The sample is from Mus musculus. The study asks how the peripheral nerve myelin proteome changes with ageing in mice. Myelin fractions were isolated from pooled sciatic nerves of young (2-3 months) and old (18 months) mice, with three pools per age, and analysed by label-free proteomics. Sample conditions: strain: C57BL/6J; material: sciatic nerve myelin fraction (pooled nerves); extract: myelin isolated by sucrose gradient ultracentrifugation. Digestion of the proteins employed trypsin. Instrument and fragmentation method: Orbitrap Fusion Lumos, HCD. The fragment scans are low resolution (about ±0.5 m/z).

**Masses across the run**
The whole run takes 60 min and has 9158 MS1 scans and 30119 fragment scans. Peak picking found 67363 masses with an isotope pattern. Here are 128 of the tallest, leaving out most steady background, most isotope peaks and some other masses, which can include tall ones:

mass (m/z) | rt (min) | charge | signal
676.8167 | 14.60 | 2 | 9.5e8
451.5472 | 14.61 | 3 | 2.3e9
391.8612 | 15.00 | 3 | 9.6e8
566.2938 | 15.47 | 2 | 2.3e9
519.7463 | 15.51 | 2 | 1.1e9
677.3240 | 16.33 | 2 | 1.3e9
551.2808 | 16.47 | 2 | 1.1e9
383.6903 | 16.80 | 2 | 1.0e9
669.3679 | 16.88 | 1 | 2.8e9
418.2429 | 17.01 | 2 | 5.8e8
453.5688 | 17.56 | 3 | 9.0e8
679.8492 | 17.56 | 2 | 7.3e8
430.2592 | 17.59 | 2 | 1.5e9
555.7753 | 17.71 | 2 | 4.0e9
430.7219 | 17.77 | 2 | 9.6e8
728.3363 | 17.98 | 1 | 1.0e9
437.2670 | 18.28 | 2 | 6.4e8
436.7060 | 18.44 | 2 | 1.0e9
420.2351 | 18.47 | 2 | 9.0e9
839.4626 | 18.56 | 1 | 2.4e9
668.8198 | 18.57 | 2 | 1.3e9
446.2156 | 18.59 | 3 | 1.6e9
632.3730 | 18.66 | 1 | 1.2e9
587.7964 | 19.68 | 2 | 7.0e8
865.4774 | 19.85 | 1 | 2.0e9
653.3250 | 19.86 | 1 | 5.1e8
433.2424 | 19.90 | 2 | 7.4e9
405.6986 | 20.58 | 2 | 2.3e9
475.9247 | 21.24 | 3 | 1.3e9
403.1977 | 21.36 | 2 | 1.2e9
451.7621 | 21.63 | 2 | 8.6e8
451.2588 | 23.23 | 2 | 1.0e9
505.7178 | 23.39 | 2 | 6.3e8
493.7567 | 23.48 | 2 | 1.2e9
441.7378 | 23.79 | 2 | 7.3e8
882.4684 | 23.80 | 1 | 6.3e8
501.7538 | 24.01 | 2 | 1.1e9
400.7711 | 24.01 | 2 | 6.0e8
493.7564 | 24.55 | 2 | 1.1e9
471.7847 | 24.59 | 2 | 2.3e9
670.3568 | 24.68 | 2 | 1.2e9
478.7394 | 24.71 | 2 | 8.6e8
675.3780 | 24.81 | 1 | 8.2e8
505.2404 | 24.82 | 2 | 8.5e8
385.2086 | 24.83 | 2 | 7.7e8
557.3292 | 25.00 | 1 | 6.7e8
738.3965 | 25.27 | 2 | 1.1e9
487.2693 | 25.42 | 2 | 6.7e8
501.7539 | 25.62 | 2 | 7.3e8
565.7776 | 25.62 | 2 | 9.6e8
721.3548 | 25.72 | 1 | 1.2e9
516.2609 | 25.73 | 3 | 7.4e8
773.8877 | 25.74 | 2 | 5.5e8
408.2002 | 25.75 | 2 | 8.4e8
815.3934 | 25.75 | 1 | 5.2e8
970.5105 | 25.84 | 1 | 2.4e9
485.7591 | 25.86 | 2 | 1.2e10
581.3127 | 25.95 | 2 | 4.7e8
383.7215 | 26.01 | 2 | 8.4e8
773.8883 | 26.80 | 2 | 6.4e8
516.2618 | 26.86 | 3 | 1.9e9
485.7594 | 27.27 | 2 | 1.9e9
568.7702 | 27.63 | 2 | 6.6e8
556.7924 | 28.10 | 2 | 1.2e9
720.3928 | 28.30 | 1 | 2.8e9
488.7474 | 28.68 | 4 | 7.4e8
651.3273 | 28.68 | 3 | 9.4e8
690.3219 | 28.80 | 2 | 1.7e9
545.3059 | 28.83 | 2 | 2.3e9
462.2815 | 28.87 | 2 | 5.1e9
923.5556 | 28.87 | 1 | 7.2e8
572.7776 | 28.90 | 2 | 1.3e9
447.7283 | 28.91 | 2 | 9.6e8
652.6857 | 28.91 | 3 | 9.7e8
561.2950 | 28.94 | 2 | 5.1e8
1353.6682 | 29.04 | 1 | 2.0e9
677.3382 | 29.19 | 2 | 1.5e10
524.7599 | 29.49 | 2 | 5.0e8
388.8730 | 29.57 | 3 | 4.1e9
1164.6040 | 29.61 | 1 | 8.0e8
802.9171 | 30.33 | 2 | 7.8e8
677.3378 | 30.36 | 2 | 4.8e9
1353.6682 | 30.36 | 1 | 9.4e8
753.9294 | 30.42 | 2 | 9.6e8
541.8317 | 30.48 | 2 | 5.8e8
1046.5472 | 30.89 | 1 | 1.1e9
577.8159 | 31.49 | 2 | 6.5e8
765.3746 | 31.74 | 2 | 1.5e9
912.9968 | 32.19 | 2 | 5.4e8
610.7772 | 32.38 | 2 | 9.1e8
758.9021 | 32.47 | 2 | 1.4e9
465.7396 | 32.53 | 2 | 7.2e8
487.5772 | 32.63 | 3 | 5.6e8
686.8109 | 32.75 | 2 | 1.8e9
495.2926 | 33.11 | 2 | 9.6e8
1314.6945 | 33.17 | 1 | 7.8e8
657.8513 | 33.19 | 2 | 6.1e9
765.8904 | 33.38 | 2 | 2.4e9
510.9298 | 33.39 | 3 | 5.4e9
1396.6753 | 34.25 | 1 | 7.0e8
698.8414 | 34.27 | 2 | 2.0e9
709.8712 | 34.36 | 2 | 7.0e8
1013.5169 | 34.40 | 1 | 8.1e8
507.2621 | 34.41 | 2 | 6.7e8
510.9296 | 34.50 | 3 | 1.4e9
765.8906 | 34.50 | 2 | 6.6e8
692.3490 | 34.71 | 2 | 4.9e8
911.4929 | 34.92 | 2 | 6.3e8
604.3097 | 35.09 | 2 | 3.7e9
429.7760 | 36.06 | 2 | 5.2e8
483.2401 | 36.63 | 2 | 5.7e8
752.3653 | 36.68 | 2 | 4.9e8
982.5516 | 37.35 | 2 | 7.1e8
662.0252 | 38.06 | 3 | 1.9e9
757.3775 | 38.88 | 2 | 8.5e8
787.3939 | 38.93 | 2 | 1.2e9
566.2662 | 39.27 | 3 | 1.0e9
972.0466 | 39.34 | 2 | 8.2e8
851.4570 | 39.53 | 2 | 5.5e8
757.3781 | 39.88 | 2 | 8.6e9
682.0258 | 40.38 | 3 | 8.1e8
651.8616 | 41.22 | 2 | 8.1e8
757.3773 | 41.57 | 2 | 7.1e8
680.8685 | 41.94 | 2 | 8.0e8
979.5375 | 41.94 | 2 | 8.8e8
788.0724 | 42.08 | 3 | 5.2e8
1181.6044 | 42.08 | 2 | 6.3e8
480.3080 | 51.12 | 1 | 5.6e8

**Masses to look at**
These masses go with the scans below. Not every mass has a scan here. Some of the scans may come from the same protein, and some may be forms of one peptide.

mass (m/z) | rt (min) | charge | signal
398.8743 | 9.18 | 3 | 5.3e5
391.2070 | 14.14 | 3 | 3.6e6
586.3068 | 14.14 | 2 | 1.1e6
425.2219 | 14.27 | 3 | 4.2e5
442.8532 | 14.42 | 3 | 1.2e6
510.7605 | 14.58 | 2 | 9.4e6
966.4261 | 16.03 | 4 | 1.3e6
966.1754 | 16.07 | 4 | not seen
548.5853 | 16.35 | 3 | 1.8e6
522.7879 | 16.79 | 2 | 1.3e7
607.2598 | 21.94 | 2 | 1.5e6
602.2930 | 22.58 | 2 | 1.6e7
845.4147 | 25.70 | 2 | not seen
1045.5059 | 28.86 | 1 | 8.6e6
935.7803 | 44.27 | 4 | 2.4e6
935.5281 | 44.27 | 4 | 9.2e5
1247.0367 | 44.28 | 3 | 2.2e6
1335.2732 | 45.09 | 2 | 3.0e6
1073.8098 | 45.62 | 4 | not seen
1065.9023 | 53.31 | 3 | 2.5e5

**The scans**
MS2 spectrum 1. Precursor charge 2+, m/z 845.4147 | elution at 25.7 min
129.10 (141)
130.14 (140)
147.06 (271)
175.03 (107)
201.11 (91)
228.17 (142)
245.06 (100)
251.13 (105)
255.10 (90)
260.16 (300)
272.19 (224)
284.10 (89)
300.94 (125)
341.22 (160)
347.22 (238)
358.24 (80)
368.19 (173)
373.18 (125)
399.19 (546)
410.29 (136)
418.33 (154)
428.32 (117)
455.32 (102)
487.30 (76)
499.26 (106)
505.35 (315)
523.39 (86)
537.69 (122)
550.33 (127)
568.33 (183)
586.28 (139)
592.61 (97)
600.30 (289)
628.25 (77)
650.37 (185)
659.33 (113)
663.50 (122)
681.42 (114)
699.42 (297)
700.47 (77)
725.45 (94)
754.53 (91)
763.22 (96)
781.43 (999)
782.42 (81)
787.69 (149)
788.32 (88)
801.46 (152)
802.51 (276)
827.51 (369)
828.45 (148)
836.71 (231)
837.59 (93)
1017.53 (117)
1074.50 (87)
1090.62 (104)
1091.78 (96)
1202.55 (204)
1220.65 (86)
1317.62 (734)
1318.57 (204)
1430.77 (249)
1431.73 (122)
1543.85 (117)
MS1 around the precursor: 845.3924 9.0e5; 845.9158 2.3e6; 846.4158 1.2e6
Assigned peaks:
147.06 y1 +K
260.16 y2 +I
373.18 y3 +L
1090.62 y10
272.19 b2 +DR
600.30 b5 +VND
699.42 b6 +V
802.51 b7 +C
1017.53 b9 +TN
1074.50 b10 +G
1202.55 b11 +Q
1317.62 b12 +D
1430.77 b13 +L
1543.85 b14 +I
129.10 y1-H2O
487.30 y9-H2O 2+
255.10 b2-NH3
681.42 b6-H2O
836.71 precursor-H2O 2+
700.47 b6 isotope
1318.57 b12 isotope
1431.73 b13 isotope
Candidate: DRVNDVCTNGQDLIK (99%)

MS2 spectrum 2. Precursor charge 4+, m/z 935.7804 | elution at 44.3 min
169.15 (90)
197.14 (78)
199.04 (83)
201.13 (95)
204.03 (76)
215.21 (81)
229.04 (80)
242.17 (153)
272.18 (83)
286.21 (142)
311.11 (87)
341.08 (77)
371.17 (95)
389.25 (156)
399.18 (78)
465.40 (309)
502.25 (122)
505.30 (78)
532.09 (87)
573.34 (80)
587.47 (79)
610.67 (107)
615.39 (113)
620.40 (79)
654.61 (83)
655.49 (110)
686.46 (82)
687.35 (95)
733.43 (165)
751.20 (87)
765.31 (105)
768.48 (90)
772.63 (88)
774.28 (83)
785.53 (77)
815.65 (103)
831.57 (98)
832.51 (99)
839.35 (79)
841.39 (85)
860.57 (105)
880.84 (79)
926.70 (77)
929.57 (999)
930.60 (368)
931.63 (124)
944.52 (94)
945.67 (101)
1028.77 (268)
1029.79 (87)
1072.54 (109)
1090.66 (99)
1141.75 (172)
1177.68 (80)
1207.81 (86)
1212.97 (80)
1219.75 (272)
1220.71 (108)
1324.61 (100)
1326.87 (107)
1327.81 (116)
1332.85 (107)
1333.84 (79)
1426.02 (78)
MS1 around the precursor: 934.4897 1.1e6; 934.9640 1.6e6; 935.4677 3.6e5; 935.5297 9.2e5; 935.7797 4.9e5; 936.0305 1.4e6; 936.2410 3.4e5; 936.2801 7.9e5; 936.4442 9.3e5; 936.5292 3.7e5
Assigned peaks:
505.30 y5
620.40 y6 +D
733.43 y7 +L
832.51 y8 +V
929.57 y9 +P
465.40 y9 2+
1028.77 y10 +V
1141.75 y11 +L
1212.97 y12 +A
1326.87 y13 +N
1426.02 y14 +V
242.17 b2 +LQ
389.25 b3 +F
502.25 b4 +I
615.39 b5 +L
686.46 b6 +A
944.52 b8 +EE
1072.54 b9 +Q
1219.75 b10 +F
1332.85 b11 +I
371.17 b3-H2O
926.70 b8-H2O
587.47 a5
930.60 y9 isotope
1029.79 y10 isotope
1220.71 b10 isotope
1333.84 b11 isotope
Candidate: LQFILAEEQFILSQVALLEQVNALVPVLDSASIK isolated at M+1 (98%)

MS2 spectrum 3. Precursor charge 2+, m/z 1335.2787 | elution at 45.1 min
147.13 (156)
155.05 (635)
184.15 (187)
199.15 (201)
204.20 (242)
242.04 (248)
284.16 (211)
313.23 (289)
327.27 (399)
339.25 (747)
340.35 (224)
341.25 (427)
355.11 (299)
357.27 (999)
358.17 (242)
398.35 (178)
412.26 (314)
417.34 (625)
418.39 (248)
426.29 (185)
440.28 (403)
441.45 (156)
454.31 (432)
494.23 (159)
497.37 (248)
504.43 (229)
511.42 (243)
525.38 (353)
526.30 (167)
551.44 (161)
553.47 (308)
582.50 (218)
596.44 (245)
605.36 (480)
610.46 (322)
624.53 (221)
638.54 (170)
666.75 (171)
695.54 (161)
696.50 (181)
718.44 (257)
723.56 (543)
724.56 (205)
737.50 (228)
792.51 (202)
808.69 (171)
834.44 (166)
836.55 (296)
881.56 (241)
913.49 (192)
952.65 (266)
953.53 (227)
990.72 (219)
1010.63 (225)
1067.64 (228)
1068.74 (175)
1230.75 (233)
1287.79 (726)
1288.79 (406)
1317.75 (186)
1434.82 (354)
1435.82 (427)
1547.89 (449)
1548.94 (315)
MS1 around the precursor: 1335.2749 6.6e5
Assigned peaks:
147.13 y1 +K
357.27 y3 +PL
504.43 y4 +F
605.36 y5 +T
718.44 y6 +I
881.56 y7 +Y
952.65 y8 +A
1067.64 y9 +D
1230.75 y10 +Y
1287.79 y11 +G
1434.82 y12 +F
1547.89 y13 +L
199.15 b2 +VV
327.27 b4 +AG
440.28 b5 +I
553.47 b6 +L
610.46 b7 +G
723.56 b8 +L
836.55 b9 +L
339.25 y3-H2O
990.72 b11-H2O
582.50 a7
695.54 a8
808.69 a9
358.17 y3 isotope
441.45 b5 isotope
724.56 b8 isotope
1068.74 y9 isotope
1288.79 y11 isotope
1548.94 y13 isotope
Candidate: VVAGILGLLATLLFGYDAYITFPLK isolated at M+1 (99%)

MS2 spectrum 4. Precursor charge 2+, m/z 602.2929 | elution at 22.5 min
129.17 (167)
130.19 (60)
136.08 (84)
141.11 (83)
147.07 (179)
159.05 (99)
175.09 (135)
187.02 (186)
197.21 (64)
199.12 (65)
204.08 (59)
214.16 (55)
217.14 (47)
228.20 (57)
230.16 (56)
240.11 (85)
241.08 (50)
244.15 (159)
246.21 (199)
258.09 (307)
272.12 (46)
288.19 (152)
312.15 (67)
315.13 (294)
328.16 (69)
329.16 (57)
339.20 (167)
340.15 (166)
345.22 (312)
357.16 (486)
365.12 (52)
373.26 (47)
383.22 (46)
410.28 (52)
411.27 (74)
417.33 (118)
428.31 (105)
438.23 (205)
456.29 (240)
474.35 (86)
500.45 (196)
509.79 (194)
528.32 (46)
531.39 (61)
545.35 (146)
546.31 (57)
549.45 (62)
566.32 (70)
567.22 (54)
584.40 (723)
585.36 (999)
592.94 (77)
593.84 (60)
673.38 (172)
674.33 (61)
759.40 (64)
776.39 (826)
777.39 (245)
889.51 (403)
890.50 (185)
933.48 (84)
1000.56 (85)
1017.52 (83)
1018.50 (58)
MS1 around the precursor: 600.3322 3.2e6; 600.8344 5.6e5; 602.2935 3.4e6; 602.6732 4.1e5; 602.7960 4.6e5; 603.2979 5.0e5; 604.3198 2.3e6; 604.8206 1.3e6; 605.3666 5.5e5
Assigned peaks:
175.09 y1 +R
288.19 y2 +L
417.33 y3 +E
545.35 y4 +Q
673.38 y5 +Q
776.39 y6 +C
889.51 y7 +L
1017.52 y8 +Q
187.02 b2 +AD
315.13 b3 +Q
428.31 b4 +L
528.32 y4-NH3
1000.56 y8-NH3
500.45 y8-H2O 2+
410.28 b4-H2O
411.27 b4-NH3
159.05 a2
546.31 y4 isotope
674.33 y5 isotope
777.39 y6 isotope
890.50 y7 isotope
1018.50 y8 isotope
Candidate: ADQLCQQELR (99%)

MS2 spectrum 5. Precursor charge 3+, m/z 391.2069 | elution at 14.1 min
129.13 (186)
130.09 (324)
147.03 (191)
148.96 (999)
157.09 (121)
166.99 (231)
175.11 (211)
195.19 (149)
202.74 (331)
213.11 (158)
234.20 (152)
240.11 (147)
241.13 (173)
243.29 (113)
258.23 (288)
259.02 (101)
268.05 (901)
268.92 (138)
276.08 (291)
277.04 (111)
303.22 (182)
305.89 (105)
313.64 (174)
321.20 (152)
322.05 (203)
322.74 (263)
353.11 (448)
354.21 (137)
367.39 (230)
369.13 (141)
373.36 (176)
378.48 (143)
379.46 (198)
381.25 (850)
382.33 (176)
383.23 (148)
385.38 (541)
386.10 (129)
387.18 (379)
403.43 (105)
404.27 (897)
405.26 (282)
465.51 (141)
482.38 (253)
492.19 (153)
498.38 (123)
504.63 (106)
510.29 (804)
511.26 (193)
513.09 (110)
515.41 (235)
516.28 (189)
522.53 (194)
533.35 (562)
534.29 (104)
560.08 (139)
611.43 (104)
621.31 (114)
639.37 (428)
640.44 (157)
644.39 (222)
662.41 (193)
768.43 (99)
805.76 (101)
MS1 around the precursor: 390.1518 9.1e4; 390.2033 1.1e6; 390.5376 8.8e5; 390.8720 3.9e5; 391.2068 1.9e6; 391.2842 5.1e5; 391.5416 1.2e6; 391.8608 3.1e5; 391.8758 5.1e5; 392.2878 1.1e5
Assigned peaks:
147.03 y1 +K
303.22 y2 +R
404.27 y3 +T
202.74 y3 2+
533.35 y4 +E
662.41 y5 +E
268.05 b2 +(-17.03)-QR
381.25 b3 +L
510.29 b4 +E
639.37 b5 +E
768.43 b6 +E
129.13 y1-H2O
130.09 y1-NH3
621.31 b5-H2O
353.11 a3
385.38 precursor-H2O 3+
382.33 b3 isotope
405.26 y3 isotope
511.26 b4 isotope
534.29 y4 isotope
640.44 b5 isotope
Candidate: (-17.03)-QRLEEETRK (99%)

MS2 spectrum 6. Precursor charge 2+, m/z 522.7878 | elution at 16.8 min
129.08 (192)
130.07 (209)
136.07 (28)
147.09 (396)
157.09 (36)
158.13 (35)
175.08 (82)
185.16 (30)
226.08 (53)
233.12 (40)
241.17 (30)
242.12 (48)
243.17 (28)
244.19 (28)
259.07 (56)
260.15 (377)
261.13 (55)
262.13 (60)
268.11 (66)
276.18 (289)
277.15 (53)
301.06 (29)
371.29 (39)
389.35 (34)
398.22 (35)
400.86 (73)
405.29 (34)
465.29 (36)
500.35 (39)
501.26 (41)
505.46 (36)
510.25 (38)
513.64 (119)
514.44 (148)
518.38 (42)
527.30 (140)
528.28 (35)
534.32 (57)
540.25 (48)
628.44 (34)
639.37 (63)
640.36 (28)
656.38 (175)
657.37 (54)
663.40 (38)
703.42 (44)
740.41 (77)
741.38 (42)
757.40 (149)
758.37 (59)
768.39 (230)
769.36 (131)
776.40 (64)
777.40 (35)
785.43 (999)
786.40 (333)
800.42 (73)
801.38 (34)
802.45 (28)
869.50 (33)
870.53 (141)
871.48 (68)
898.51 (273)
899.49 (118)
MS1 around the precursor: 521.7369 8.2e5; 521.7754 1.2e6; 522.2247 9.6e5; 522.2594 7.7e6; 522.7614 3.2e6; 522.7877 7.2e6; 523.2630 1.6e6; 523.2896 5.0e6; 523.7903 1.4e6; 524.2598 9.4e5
Assigned peaks:
147.09 y1 +K
260.15 y2 +I
389.35 y3 +E
518.38 y4 +E
398.22 b3 +RQL
527.30 b4 +E
656.38 b5 +E
785.43 b6 +E
898.51 b7 +I
130.07 y1-NH3
371.29 y3-H2O
500.35 y4-H2O
501.26 y4-NH3
268.11 b2-NH3
510.25 b4-NH3
639.37 b5-NH3
768.39 b6-NH3
757.40 a6
129.08 y1-H2O or a1
870.53 a7 or y7-H2O
513.64 precursor-H2O 2+
528.28 b4 isotope
640.36 b5-NH3 isotope
657.37 b5 isotope
769.36 b6-NH3 isotope
786.40 b6 isotope
899.49 b7 isotope
Candidate: RQLEEEIK (85%)

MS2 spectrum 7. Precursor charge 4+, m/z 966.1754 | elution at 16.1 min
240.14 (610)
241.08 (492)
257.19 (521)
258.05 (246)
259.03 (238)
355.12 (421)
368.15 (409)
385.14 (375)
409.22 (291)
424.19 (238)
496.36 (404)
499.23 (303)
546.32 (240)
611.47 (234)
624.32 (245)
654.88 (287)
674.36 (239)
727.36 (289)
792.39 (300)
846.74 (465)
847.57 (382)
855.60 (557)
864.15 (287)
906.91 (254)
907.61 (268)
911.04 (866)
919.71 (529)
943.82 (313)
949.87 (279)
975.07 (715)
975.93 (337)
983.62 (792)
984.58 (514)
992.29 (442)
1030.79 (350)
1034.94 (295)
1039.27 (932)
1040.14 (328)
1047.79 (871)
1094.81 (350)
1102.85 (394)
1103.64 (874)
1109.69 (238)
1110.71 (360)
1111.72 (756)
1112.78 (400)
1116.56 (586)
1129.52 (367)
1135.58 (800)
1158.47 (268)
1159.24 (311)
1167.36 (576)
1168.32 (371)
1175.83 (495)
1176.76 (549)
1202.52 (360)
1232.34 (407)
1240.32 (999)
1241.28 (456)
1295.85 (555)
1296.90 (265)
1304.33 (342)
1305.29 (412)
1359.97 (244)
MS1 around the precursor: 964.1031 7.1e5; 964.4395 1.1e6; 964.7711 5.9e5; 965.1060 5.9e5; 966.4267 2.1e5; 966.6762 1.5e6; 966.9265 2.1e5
Assigned peaks:
409.22 y3 +SFR
546.32 y4 +H
674.36 y5 +Q
727.36 y11 2+
983.62 y15 2+
1047.79 y16 2+ +Q
1111.72 y17 2+ +Q
1175.83 y18 2+ +Q
1240.32 y19 2+ +E
1304.33 y20 2+ +Q
Candidate: EENSGPEQQQQQEQQQQQQQQQEQHEQHSFR (90%)

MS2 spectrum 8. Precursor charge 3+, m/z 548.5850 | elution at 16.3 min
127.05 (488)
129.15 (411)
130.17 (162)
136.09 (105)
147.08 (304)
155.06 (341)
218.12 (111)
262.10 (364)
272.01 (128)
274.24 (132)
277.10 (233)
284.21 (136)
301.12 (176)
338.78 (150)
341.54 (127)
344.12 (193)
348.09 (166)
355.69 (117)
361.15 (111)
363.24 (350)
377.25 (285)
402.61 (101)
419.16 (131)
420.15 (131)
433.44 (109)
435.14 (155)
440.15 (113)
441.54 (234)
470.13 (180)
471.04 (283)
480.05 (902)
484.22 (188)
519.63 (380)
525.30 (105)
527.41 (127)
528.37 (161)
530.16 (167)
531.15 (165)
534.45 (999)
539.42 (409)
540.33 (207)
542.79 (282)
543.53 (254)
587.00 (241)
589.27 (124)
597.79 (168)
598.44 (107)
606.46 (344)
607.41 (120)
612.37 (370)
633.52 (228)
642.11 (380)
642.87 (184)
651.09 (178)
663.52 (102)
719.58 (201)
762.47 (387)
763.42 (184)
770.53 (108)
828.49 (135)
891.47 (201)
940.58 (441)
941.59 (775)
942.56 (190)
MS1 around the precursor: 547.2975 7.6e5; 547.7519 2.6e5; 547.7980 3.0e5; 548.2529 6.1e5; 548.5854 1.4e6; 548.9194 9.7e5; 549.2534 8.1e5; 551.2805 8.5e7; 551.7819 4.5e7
Assigned peaks:
147.08 y1 +K
262.10 y2 +D
361.15 y3 +V
606.46 y6 +SSA
762.47 y8 +GV
891.47 y9 +E
543.53 y11 2+ +GH
587.00 y12 2+ +S
651.09 y13 2+ +Q
719.58 y14 2+ +H
480.05 y14 3+
344.12 b2 +(+43.01)-YH
377.25 b6 2+
470.13 b8 2+ +EG
129.15 y1-H2O
633.52 b12-H2O 2+
519.63 b9 2+ or y5
642.11 b12 2+ or y13-H2O 2+
542.79 precursor-H2O 3+
136.09 Y immonium
607.41 y6 isotope
763.42 y8 isotope
Candidate: (+43.01)-YHQSGHEGVSSAVDK (70%)

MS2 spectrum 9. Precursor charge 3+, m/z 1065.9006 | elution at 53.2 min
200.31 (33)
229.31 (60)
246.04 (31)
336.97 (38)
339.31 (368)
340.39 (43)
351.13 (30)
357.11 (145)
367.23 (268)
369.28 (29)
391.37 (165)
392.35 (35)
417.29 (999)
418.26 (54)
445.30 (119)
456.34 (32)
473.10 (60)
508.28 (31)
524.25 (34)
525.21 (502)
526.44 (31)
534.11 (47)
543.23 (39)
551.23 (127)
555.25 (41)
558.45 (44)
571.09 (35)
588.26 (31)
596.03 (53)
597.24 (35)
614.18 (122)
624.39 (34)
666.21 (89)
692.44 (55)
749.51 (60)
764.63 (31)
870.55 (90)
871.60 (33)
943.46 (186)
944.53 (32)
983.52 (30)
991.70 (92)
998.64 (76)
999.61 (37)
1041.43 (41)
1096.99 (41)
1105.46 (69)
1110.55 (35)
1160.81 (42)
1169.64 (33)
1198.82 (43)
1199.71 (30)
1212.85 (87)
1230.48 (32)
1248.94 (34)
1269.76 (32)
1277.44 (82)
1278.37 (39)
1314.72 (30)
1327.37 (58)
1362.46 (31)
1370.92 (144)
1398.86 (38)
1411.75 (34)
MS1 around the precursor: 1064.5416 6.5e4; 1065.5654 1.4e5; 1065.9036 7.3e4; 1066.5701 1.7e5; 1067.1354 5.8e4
Assigned peaks:
870.55 y8
998.64 y9 +K
1198.82 y11 +TV
1269.76 y12 +A
1398.86 y13 +E
749.51 y14 2+ +V
991.70 y18 2+
1169.64 y21 2+ +QQ(+0.98)V
1327.37 y24 2+ +VES
1370.92 y25 2+ +S
357.11 b3 +DLQ
456.34 b4 +V
339.31 b3-H2O
525.21 b5-H2O
624.39 b6-H2O
871.60 y8 isotope
1199.71 y11 isotope
Candidate: DLQVSVESQQ(+0.98)VQQVEVEATVKPELTAALR (30%); DLQVSVESQQVQQVEVEATVKPELTAALR isolated at M+1 (20%); DLQVSVESQ(+0.98)QVQQVEVEATVKPELTAALR (15%); DLQVSVESQQVQ(+0.98)QVEVEATVKPELTAALR (15%)

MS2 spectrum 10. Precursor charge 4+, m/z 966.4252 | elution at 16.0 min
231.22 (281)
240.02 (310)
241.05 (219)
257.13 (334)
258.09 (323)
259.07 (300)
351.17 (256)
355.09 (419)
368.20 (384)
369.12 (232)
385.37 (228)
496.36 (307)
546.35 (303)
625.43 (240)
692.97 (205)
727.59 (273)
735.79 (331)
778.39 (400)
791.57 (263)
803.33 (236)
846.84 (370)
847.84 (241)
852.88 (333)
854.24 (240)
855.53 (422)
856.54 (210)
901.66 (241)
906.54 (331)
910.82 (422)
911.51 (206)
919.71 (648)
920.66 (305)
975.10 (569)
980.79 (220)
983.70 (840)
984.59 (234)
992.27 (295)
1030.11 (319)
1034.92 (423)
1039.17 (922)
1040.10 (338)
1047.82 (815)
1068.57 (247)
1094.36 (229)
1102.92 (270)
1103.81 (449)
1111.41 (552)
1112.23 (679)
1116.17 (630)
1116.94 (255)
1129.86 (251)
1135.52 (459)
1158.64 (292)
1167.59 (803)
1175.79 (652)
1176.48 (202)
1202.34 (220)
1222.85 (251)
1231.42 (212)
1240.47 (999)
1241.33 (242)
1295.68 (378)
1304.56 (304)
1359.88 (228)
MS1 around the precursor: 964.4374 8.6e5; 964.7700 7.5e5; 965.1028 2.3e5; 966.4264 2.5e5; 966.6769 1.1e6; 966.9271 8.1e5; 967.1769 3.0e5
Assigned peaks:
546.35 y4
803.33 y6 +EQ
1068.57 y8 +QH
727.59 y11 2+ +QQE
791.57 y12 2+ +Q
855.53 y13 2+ +Q
919.71 y14 2+ +Q
983.70 y15 2+ +Q
1047.82 y16 2+ +Q
1111.41 y17 2+ +Q
1175.79 y18 2+ +Q
1240.47 y19 2+ +E
1304.56 y20 2+ +Q
1116.17 y26 3+
355.09 b3-H2O
854.24 b8-NH3
Candidate: EENSGPEQQQQQEQQQQQQQQQEQHEQHSFR isolated at M+1 (60%)

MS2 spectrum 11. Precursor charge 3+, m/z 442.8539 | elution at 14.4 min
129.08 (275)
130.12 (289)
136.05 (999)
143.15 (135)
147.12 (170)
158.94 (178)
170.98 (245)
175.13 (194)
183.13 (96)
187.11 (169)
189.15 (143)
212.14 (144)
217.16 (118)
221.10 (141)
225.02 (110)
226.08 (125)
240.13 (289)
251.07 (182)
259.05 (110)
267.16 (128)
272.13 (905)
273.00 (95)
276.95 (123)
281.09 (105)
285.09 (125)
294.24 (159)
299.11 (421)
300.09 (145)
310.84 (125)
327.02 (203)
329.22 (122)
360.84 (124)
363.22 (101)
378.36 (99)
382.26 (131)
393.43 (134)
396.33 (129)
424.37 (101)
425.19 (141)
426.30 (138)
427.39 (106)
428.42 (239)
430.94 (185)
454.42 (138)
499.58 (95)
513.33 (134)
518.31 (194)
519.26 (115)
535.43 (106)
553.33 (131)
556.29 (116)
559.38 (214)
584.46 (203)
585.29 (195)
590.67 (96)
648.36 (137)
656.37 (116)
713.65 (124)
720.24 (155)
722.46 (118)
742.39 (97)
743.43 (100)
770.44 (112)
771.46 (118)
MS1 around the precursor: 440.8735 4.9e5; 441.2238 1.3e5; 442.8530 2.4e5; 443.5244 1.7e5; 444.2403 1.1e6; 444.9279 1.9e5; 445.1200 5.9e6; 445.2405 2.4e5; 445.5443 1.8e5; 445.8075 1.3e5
Assigned peaks:
147.12 y1 +K
294.24 y2 +M(+15.99)
518.31 y4 +SH
720.24 y6 +CV
360.84 y6 2+
535.43 y9 2+ +ADY
329.22 b3 +EQA
240.13 b2-H2O
136.05 Y immonium
Candidate: EQADYCVSHM(+15.99)K (99%)

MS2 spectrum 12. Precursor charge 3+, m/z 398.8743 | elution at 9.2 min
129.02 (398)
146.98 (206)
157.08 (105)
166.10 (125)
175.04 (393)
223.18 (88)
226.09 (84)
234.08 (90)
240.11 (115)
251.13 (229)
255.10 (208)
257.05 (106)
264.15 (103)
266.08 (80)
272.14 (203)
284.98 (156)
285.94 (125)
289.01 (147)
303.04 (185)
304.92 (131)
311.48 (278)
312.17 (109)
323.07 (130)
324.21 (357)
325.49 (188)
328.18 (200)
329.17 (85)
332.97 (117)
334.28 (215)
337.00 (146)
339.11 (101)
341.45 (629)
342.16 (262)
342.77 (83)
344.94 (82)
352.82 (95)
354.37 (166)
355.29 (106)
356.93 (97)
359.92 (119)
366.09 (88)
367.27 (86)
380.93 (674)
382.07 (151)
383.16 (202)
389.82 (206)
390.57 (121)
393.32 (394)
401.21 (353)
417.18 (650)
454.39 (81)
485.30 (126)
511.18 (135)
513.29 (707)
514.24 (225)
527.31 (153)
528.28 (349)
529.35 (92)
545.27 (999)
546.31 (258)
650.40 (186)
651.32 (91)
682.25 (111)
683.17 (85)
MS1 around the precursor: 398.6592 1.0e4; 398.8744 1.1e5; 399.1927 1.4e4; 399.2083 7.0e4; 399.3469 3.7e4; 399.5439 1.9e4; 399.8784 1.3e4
Assigned peaks:
175.04 y1 +R
417.18 y3 +QN
545.27 y4 +Q
682.25 y5 +H
266.08 y6 3+ +L
513.29 b4
650.40 b5 +H
157.08 y1-H2O
272.14 y2-NH3
383.16 b3-NH3
380.93 b6-H2O 2+
129.02 a1
514.24 b4 isotope
546.31 y4 isotope
651.32 b5 isotope
Candidate: RQDLHQQNR (99%)

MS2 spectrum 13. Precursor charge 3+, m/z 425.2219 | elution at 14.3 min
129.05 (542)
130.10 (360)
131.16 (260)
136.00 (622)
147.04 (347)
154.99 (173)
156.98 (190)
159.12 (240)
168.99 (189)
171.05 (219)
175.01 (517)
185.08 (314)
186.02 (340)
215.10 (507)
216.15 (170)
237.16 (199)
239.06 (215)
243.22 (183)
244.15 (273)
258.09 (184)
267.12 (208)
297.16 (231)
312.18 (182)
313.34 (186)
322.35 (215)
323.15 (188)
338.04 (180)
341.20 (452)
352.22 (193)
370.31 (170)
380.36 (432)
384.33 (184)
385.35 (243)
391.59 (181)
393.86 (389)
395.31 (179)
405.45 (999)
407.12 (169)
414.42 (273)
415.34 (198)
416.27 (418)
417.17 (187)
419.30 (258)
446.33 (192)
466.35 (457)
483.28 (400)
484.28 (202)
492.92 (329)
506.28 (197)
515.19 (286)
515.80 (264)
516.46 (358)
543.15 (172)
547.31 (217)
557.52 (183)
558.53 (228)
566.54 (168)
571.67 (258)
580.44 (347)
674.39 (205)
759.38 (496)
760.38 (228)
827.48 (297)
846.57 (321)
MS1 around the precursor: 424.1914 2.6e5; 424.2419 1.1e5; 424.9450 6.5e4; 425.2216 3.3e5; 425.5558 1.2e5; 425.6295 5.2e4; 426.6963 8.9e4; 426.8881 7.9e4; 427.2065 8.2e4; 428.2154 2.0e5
Assigned peaks:
147.04 y1 +K
244.15 y2 +P
341.20 y3 +P
171.05 y3 2+
759.38 y7
380.36 y7 2+
516.46 y10 2+ +GQS
243.22 b2 +LE
515.19 b5 +GQS
515.80 b10 2+
129.05 y1-H2O
547.31 y5-H2O
215.10 a2
419.30 precursor-H2O 3+
760.38 y7 isotope
Candidate: LEGQSPPHSPPK (99%)

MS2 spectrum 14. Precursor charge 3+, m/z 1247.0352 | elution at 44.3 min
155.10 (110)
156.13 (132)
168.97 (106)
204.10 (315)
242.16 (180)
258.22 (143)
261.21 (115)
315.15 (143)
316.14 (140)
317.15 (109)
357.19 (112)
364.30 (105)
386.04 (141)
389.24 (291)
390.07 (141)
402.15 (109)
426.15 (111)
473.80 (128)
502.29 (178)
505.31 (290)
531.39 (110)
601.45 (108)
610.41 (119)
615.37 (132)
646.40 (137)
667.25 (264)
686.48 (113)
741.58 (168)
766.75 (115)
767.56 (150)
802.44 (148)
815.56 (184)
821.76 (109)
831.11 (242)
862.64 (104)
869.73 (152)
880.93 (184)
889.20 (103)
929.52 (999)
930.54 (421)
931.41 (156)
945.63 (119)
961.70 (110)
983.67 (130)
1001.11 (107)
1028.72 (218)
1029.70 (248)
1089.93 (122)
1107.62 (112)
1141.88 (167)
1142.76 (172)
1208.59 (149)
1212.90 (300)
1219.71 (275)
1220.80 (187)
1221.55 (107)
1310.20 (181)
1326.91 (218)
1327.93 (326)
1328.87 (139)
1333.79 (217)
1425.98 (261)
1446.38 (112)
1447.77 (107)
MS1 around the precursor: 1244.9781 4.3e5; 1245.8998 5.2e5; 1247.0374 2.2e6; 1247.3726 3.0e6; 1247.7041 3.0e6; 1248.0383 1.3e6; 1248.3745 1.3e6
Assigned peaks:
505.31 y5
929.52 y9
1028.72 y10 +V
1141.88 y11 +L
1212.90 y12 +A
1326.91 y13 +N
1425.98 y14 +V
242.16 b2 +LQ
389.24 b3 +F
502.29 b4 +I
615.37 b5 +L
686.48 b6 +A
815.56 b7 +E
1219.71 b10 +EQF
930.54 y9 isotope
1220.80 b10 isotope
Candidate: LQFILAEEQFILSQVALLEQVNALVPVLDSASIK (90%)

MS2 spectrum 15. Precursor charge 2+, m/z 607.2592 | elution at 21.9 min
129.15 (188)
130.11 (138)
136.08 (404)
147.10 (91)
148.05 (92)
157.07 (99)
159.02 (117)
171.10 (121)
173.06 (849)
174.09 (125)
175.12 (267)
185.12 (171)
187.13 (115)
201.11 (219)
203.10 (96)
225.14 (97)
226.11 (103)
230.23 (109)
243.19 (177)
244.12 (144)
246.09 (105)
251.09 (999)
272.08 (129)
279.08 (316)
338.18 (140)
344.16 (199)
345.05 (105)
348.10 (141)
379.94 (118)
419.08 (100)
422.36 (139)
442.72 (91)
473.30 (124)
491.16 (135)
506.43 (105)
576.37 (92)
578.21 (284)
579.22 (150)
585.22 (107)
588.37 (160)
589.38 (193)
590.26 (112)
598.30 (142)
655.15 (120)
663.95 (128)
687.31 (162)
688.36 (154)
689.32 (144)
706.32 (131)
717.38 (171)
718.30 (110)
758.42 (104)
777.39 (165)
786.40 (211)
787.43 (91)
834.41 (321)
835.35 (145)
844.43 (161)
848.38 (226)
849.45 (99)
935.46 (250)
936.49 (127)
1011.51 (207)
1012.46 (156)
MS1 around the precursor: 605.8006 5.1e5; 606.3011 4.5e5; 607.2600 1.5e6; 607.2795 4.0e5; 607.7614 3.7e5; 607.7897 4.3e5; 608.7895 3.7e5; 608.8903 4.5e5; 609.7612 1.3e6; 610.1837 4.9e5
Assigned peaks:
243.19 y2 +HS
344.16 y3 +T
491.16 y4 +F
578.21 y5 +S
706.32 y6 +Q
777.39 y7 +A
834.41 y8 +G
935.46 y9 +T
279.08 b2 +DY
225.14 y2-H2O
251.09 a2
598.30 precursor-H2O 2+
136.08 Y immonium
835.35 y8 isotope
936.49 y9 isotope
Candidate: DYTGAQSFTHS (99%)

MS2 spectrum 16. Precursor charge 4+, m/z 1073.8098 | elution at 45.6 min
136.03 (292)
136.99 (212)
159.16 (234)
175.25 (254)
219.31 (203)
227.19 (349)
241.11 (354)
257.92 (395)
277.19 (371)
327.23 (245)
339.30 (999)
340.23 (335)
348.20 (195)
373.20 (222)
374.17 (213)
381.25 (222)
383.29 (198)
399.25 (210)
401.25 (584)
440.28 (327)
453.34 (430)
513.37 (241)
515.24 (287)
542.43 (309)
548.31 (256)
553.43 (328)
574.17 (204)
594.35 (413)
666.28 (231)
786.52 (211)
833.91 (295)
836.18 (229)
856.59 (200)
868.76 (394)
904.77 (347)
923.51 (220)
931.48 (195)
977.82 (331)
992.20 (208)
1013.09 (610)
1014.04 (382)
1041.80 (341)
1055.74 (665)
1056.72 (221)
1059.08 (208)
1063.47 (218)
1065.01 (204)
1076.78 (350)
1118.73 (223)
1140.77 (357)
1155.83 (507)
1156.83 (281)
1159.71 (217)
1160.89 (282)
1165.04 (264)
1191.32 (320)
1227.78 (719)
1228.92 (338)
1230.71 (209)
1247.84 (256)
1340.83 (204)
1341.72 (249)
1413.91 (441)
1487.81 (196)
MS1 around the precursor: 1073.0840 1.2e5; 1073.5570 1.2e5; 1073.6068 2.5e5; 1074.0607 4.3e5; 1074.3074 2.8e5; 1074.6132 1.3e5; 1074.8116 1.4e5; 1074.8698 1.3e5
Assigned peaks:
542.43 y8 2+
1140.77 y9 +G
1227.78 y10 +S
1340.83 y11 +I
1487.81 y12 +F
868.76 y14 2+ +FT
977.82 y16 2+ +FA
1013.09 y17 2+ +A
1155.83 y19 2+ +WV
1191.32 y20 2+ +A
1247.84 y21 2+ +L
277.19 b2 +LY
440.28 b3 +Y
553.43 b4 +L
923.51 b7 +LQE
1230.71 b10 +GSY
1160.89 b20-H2O 2+ or y30-H2O 3+
136.03 Y immonium
159.16 W immonium
1228.92 y10 isotope
Candidate: LYYLLQEGSYGYSFILAWVAFAFTFISGLM(+15.99)YMILRK isolated at M+1 (50%); LYYLLQEGSYGYSFILAWVAFAFTFISGLMYM(+15.99)ILRK isolated at M+1 (40%)
These differ only in where the modification sits.

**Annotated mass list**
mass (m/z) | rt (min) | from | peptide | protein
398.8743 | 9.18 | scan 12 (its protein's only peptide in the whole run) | RQDLHQQNR | Emp2 (rests on one peptide)
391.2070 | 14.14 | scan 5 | (-17.03)-QRLEEETRK | Prph
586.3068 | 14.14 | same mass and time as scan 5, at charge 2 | (-17.03)-QRLEEETRK | Prph
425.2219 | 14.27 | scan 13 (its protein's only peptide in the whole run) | LEGQSPPHSPPK | Ecsit (rests on one peptide)
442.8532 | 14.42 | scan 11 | EQADYCVSHM(+15.99)K | Sptan1
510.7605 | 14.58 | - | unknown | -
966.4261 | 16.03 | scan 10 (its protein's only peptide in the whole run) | EENSGPEQQQQQEQQQQQQQQQEQHEQHSFR isolated at M+1 (uncertain) | Slc43a3, if the peptide is right (rests on one peptide)
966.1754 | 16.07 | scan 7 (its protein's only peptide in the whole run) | EENSGPEQQQQQEQQQQQQQQQEQHEQHSFR | Slc43a3 (rests on one peptide)
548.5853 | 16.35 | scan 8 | (+43.01)-YHQSGHEGVSSAVDK (uncertain) | Cd151, if the peptide is right
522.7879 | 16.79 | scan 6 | RQLEEEIK | -
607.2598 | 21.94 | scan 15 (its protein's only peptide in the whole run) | DYTGAQSFTHS | Mpzl1 (rests on one peptide)
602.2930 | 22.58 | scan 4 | ADQLCQQELR | Prph
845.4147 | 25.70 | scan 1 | DRVNDVCTNGQDLIK | Sptan1
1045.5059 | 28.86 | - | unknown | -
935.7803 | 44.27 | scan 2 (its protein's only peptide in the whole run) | LQFILAEEQFILSQVALLEQVNALVPVLDSASIK isolated at M+1 | Dctn3 (rests on one peptide)
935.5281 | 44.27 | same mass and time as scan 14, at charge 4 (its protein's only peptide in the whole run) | LQFILAEEQFILSQVALLEQVNALVPVLDSASIK | Dctn3 (rests on one peptide)
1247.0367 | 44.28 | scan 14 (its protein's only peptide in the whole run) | LQFILAEEQFILSQVALLEQVNALVPVLDSASIK | Dctn3 (rests on one peptide)
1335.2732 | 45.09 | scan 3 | VVAGILGLLATLLFGYDAYITFPLK isolated at M+1 | Plp2
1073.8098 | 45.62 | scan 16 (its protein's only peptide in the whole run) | LYYLLQEGSYGYSFILAWVAFAFTFISGLM(+15.99)YMILRK isolated at M+1 (site uncertain) | Emp2 (rests on one peptide)
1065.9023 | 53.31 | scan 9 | DLQVSVESQQ(+0.98)VQQVEVEATVKPELTAALR (only a guess) | Prph, if the peptide is right

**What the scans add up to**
- Scans 1 and 11: 2 peptides of Spectrin alpha chain, non-erythrocytic 1 (Sptan1, P16546). These scans cover residues 1924-1938 and 2436-2446 of its 2472 residues.
- Scans 4 and 5: 2 peptides of Peripherin (Prph, P15331). These scans cover residues 144-153 and 185-193 of its 475 residues. Scan 9 may belong here too.
- Scans 12 and 16: 2 peptides of Epithelial membrane protein 2 (Emp2, O88662). These scans cover residues 125-133 and 135-170 of its 172 residues.